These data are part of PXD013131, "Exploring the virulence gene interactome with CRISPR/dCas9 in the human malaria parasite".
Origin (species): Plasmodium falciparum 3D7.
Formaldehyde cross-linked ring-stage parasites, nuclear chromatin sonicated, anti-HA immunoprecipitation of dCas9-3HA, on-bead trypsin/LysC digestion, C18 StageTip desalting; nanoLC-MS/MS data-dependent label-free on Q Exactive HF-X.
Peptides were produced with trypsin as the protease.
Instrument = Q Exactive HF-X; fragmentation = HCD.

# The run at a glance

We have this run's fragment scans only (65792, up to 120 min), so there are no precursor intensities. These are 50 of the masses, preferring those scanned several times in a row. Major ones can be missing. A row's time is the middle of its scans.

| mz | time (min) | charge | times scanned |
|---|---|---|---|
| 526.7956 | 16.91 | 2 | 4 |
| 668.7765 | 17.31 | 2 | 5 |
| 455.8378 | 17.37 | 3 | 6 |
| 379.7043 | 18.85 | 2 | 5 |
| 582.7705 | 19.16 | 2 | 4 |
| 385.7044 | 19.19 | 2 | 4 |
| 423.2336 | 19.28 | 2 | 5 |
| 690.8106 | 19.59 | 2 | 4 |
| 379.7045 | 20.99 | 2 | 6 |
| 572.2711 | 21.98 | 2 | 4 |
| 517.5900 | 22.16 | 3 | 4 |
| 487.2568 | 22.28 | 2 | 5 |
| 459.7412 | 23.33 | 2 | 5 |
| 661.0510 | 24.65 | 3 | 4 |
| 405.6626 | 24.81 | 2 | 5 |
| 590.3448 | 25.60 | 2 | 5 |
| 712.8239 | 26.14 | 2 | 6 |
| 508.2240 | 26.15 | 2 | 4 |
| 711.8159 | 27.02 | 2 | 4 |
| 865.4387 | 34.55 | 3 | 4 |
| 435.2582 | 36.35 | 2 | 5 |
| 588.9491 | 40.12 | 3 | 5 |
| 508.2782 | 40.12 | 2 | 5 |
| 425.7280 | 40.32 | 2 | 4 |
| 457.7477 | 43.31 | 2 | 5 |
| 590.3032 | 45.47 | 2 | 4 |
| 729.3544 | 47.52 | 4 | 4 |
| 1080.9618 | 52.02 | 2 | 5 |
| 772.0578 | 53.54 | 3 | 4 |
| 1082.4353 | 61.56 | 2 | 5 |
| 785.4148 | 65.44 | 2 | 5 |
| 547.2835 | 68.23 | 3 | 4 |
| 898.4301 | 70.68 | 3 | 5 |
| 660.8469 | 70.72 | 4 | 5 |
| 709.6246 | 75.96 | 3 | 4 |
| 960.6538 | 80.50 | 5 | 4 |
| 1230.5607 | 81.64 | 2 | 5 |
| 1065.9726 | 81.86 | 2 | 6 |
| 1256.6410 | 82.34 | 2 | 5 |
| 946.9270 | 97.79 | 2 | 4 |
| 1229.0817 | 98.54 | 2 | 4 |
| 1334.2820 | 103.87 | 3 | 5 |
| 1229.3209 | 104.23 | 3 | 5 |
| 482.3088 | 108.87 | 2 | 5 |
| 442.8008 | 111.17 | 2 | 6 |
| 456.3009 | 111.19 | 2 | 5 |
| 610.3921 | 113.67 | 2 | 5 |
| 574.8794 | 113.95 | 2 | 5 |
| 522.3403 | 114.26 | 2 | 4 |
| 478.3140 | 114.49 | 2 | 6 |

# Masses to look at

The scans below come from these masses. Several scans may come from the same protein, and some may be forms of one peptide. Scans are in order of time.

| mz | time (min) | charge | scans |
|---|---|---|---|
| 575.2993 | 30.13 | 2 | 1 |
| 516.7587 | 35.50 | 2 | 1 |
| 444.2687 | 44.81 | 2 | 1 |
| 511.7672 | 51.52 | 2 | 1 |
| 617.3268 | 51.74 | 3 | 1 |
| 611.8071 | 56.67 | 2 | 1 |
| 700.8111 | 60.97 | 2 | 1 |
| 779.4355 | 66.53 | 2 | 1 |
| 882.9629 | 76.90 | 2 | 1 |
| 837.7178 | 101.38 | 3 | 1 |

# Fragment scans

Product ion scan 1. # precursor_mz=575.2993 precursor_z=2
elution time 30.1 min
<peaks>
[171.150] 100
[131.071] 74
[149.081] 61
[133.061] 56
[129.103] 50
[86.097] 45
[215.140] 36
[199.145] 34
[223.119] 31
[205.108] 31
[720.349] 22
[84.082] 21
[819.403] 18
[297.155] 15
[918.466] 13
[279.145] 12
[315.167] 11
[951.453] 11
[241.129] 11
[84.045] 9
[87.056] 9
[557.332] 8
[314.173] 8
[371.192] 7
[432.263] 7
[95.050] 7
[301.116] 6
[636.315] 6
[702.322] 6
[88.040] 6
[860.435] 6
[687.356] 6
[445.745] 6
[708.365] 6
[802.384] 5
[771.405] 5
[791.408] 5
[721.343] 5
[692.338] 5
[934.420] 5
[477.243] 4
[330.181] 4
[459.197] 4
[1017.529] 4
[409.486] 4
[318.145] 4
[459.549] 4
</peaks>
Fragment ions:
imm. Q-NH3: 84.045
imm. K-NH3: 84.082
imm. N: 87.056
imm. D: 88.040
y1: 133.061
a2: 171.150
b2: 199.145
b3: 314.173
SNKF internal: 477.243
y6: 708.365
b7: 771.405
y7-NH3: 819.403
b8: 918.466
y8-NH3: 934.420
y8: 951.453
b9: 1017.529
Sequence: VVDQSNKFVN
ID confidence: very strong, 99%
Protein: RuvB-like helicase (PF3D7_1106000, Q8IIU3)

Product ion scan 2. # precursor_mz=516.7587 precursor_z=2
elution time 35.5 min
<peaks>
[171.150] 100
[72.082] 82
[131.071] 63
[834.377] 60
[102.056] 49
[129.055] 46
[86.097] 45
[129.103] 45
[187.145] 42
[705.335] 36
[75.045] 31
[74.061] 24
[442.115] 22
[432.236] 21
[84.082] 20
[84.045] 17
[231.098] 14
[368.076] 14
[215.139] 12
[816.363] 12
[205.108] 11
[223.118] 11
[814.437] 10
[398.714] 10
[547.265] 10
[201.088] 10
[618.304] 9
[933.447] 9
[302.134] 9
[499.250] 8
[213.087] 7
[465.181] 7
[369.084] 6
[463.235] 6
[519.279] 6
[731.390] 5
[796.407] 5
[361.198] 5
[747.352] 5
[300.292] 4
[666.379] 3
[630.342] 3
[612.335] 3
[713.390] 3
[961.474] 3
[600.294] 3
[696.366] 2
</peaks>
Fragment ions:
imm. V: 72.082
imm. E-H2O: 84.045
imm. E: 102.056
a2: 171.150
y2: 361.198
y3: 432.236
y4: 547.265
y5-H2O: 600.294
y5: 618.304
y6: 705.335
y7-H2O: 816.363
y7: 834.377
y8: 933.447
Sequence: VVESADAWR
ID confidence: very strong, 99%
Protein: Polyadenylate-binding protein-interacting protein 1, putative (PF3D7_1107300, Q8IIS9)

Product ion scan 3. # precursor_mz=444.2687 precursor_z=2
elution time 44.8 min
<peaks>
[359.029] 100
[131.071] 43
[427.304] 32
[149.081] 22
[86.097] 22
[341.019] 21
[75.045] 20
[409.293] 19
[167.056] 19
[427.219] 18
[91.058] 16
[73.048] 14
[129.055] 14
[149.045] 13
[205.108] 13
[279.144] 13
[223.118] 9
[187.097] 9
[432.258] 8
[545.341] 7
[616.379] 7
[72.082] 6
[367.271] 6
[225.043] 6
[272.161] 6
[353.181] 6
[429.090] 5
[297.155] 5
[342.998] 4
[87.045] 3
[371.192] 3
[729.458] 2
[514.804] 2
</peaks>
Fragment ions:
imm. L/I: 86.097
b3: 272.161
y4: 432.258
y5: 545.341
y6: 616.379
y7: 729.458
Sequence: SALAIGISR
ID confidence: strong, 90%
Protein: RuvB-like helicase (PF3D7_1106000, Q8IIU3)

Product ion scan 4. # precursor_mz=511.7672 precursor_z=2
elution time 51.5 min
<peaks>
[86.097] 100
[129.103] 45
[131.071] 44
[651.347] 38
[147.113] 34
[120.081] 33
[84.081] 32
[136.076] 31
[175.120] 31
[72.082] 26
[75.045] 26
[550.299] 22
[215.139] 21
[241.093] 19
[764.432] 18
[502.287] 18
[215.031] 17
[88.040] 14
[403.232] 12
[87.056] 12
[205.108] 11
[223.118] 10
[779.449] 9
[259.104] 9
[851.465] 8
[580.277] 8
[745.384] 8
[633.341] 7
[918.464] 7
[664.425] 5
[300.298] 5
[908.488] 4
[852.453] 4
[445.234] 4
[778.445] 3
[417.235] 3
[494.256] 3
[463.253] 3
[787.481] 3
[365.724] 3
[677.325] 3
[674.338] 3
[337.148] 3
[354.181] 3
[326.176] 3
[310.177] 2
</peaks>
Fragment ions:
imm. L/I: 86.097
a1: 87.056
imm. D: 88.040
imm. F: 120.081
y1: 175.120
LT internal: 215.139
b3-H2O: 241.093
b3: 259.104
y5 2+: 326.176
b4-H2O: 354.181
y3: 403.232
y7-H2O 2+: 417.235
y4: 550.299
y5-H2O: 633.341
y5: 651.347
y6: 764.432
y7: 851.465
y8: 908.488
Sequence: NGSLTFLDR
ID confidence: very strong, 99%
Protein: Acyl-CoA synthetase (PF3D7_0215000, O96230)

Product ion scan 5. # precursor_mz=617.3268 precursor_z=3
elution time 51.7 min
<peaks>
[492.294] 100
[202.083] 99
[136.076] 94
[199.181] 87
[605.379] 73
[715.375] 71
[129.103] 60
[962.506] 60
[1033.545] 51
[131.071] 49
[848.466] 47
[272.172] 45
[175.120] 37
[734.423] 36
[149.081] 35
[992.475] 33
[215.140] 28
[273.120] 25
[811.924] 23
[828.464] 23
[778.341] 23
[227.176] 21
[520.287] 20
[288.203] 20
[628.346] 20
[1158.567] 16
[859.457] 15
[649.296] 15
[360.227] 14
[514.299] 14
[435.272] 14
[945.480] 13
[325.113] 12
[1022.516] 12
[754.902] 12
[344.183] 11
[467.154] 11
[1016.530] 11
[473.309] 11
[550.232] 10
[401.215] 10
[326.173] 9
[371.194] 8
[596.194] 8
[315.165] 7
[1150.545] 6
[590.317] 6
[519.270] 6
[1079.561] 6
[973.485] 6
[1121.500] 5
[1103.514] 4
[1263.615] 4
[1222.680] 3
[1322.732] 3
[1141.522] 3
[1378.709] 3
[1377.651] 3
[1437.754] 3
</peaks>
Fragment ions:
imm. Y: 136.076
y1: 175.120
y2: 272.172
LSN internal: 315.165
y3: 401.215
y4: 514.299
y5: 628.346
y6: 715.375
y7: 828.464
b8: 859.457
b9: 1022.516
y12-NH3: 1377.651
Sequence: IKDVTTSNYLSNIEPR
ID confidence: very strong, 99%
Protein: Serine/threonine protein phosphatase UIS2, putative (PF3D7_1464600, Q8IKJ1)
Probable co-eluting peptide: SNANNELGFLR (2+, m/z 617.81): b2 202.083, b3 273.120, y2 288.203, y3 435.272, y4 492.294, y5 605.379, y6 734.423, y7 848.466, y8 962.506, y9 1033.545

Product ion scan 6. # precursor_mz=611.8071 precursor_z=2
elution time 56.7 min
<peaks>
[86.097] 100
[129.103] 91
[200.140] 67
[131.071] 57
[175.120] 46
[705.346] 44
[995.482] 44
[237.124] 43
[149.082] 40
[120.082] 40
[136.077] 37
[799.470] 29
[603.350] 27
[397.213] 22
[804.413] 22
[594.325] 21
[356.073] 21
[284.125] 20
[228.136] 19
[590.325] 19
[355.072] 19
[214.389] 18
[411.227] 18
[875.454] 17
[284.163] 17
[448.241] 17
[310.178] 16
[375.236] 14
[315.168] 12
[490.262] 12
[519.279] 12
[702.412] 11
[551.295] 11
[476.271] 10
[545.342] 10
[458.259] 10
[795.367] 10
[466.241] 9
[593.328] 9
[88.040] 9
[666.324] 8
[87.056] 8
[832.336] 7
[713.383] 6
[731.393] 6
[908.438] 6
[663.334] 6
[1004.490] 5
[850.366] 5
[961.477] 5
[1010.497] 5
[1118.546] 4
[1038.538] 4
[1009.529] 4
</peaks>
Fragment ions:
imm. L/I: 86.097
a1: 87.056
imm. D: 88.040
imm. Y: 136.077
y1: 175.120
a2: 200.140
b2: 228.136
b3: 315.168
b4-NH3: 411.227
y4: 551.295
y5: 666.324
y6: 795.367
y8: 995.482
Sequence: NISLEDYVNR
ID confidence: very strong, 99%
Protein: Serine/threonine protein phosphatase UIS2, putative (PF3D7_1464600, Q8IKJ1)
Probable co-eluting peptide: TLKGETTTEAVDAATAEK (3+, m/z 612.65): y4 448.241, y5 519.279, y7 705.346, b7 731.393, y8 804.413, y9 875.454, y10 1004.490

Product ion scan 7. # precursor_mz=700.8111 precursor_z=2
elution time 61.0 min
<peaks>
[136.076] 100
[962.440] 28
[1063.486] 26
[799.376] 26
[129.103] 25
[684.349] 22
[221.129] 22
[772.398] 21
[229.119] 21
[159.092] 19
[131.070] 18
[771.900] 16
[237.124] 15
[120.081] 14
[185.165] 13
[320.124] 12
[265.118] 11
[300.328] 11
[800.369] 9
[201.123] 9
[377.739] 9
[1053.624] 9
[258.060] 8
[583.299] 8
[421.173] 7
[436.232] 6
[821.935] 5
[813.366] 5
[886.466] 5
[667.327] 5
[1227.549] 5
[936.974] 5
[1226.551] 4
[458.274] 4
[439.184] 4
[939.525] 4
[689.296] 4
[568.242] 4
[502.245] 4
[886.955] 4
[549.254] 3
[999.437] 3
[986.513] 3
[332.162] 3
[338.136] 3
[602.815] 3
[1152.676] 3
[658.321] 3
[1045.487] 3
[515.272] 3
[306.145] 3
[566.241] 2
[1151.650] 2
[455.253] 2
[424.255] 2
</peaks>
Fragment ions:
imm. F: 120.081
imm. Y: 136.076
YT-CO internal: 237.124
YT internal: 265.118
b3-H2O: 320.124
b3: 338.136
b4-H2O: 421.173
y3: 436.232
b4: 439.184
y4: 583.299
y5-NH3: 667.327
y5: 684.349
y6: 799.376
y7: 962.440
y8: 1063.486
y9: 1226.551
y9 isotope: 1227.549
Sequence: SSYTYDTFFNR
ID confidence: very strong, 99%
Protein: Acyl-CoA synthetase (PF3D7_0215000, O96230)

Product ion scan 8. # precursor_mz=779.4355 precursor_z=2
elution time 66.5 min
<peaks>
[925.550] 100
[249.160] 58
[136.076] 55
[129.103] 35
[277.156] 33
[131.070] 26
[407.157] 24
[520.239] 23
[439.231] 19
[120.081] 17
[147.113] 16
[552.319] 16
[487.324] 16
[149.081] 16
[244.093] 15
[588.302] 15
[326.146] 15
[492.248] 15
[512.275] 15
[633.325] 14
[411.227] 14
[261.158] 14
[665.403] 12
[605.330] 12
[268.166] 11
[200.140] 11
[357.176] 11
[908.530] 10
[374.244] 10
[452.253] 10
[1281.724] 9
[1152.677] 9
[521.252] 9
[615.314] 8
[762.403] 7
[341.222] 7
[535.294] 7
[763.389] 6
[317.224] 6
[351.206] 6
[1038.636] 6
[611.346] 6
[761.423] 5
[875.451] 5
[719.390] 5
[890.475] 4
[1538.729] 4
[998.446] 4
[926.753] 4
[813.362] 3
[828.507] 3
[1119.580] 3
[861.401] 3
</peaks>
Fragment ions:
y1-H2O: 129.103
imm. Y: 136.076
y1: 147.113
EN internal: 244.093
a2: 249.160
y2: 261.158
b2: 277.156
PNN internal: 326.146
NIL internal: 341.222
ENI internal: 357.176
y3: 374.244
YEN internal: 407.157
NIPN internal: 439.231
y4: 487.324
a4: 492.248
b4: 520.239
PNNIL internal: 552.319
a5: 605.330
b5-H2O: 615.314
b5: 633.325
PNNILL internal: 665.403
y7: 828.507
y8-NH3: 908.530
y8: 925.550
y9: 1038.636
y10: 1152.677
y11: 1281.724
Sequence: IYENIPNNILLNK
ID confidence: very strong, 99%
Protein: U5 small nuclear ribonucleoprotein component, putative (PF3D7_1003800, Q8IJZ9)

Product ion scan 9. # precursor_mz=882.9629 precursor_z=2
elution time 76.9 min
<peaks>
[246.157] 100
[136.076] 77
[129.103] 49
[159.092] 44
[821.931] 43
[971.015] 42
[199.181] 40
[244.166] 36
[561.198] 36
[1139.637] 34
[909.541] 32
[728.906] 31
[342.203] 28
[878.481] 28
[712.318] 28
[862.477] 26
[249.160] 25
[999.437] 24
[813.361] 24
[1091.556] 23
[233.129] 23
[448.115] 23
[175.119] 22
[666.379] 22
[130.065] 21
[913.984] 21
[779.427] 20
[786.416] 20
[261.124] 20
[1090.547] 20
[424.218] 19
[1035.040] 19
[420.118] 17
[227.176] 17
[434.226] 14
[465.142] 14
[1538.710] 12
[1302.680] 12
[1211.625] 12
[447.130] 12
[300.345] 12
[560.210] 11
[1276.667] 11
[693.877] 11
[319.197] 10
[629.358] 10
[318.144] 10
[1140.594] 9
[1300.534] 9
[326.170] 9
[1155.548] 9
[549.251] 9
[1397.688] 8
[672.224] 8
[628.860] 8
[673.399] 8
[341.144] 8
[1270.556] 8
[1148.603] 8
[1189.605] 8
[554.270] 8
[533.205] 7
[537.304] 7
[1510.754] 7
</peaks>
Fragment ions:
y1-H2O: 129.103
imm. Y: 136.076
a2: 199.181
b2: 227.176
b3: 342.203
y3: 424.218
y4: 537.304
y7: 862.477
y9: 1090.547
y9 isotope: 1091.556
y10: 1189.605
y11: 1276.667
Sequence: IIDFSVNNPDLINYK
ID confidence: very strong, 99%
Protein: Serine/threonine protein phosphatase UIS2, putative (PF3D7_1464600, Q8IKJ1)

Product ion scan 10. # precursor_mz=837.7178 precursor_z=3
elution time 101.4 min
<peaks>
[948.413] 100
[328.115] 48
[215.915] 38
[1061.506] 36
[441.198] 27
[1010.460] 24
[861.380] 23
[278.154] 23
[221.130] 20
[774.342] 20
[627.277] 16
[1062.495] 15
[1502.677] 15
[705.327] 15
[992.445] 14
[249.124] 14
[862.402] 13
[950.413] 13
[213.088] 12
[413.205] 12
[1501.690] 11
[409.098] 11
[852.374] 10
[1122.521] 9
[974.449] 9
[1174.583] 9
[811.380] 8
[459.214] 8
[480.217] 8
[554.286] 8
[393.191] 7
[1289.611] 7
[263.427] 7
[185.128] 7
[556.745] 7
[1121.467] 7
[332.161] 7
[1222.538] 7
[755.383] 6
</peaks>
Fragment ions:
PD internal: 213.088
y2: 278.154
PDD internal: 328.115
PDDL internal: 441.198
y4: 480.217
PDDLI internal: 554.286
y5: 627.277
b6: 705.327
y6: 774.342
y7: 861.380
y8: 948.413
b9-H2O: 992.445
b9: 1010.460
y9: 1061.506
y10: 1174.583
b11: 1222.538
y11: 1289.611
y13: 1501.690
Sequence: NGKEEFFGTPDDLISSFFSDMK
ID confidence: very strong, 99%
Protein: Rhoptry-associated protein 3 (PF3D7_0501500, Q8I485)

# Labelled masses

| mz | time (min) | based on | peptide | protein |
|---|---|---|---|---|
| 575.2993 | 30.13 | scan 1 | VVDQSNKFVN | RuvB-like helicase (Q8IIU3) |
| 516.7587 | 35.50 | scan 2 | VVESADAWR | Polyadenylate-binding protein-interacting protein 1, putative (Q8IIS9) |
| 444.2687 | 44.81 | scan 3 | SALAIGISR | RuvB-like helicase (Q8IIU3) |
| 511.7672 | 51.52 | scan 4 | NGSLTFLDR | Acyl-CoA synthetase (O96230) |
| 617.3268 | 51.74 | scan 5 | IKDVTTSNYLSNIEPR | Serine/threonine protein phosphatase UIS2, putative (Q8IKJ1) |
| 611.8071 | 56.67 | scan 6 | NISLEDYVNR | Serine/threonine protein phosphatase UIS2, putative (Q8IKJ1) |
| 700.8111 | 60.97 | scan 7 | SSYTYDTFFNR | Acyl-CoA synthetase (O96230) |
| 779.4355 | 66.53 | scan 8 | IYENIPNNILLNK | U5 small nuclear ribonucleoprotein component, putative (Q8IJZ9) |
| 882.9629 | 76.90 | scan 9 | IIDFSVNNPDLINYK | Serine/threonine protein phosphatase UIS2, putative (Q8IKJ1) |
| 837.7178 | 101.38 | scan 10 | NGKEEFFGTPDDLISSFFSDMK | Rhoptry-associated protein 3 (Q8I485) |

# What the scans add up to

- Scans 1 and 3: 2 peptides of RuvB-like helicase (PF3D7_1106000, Q8IIU3). These scans cover residues 96-104 and 466-475 of its 475 residues.
- Scans 4 and 7: 2 peptides of Acyl-CoA synthetase (PF3D7_0215000, O96230). These scans cover residues 89-99 and 722-730 of its 885 residues.
- Scans 5, 6 and 9: 3 peptides of Serine/threonine protein phosphatase UIS2, putative (PF3D7_1464600, Q8IKJ1). These scans cover residues 1073-1087, 1228-1237 and 1374-1389 of its 1442 residues.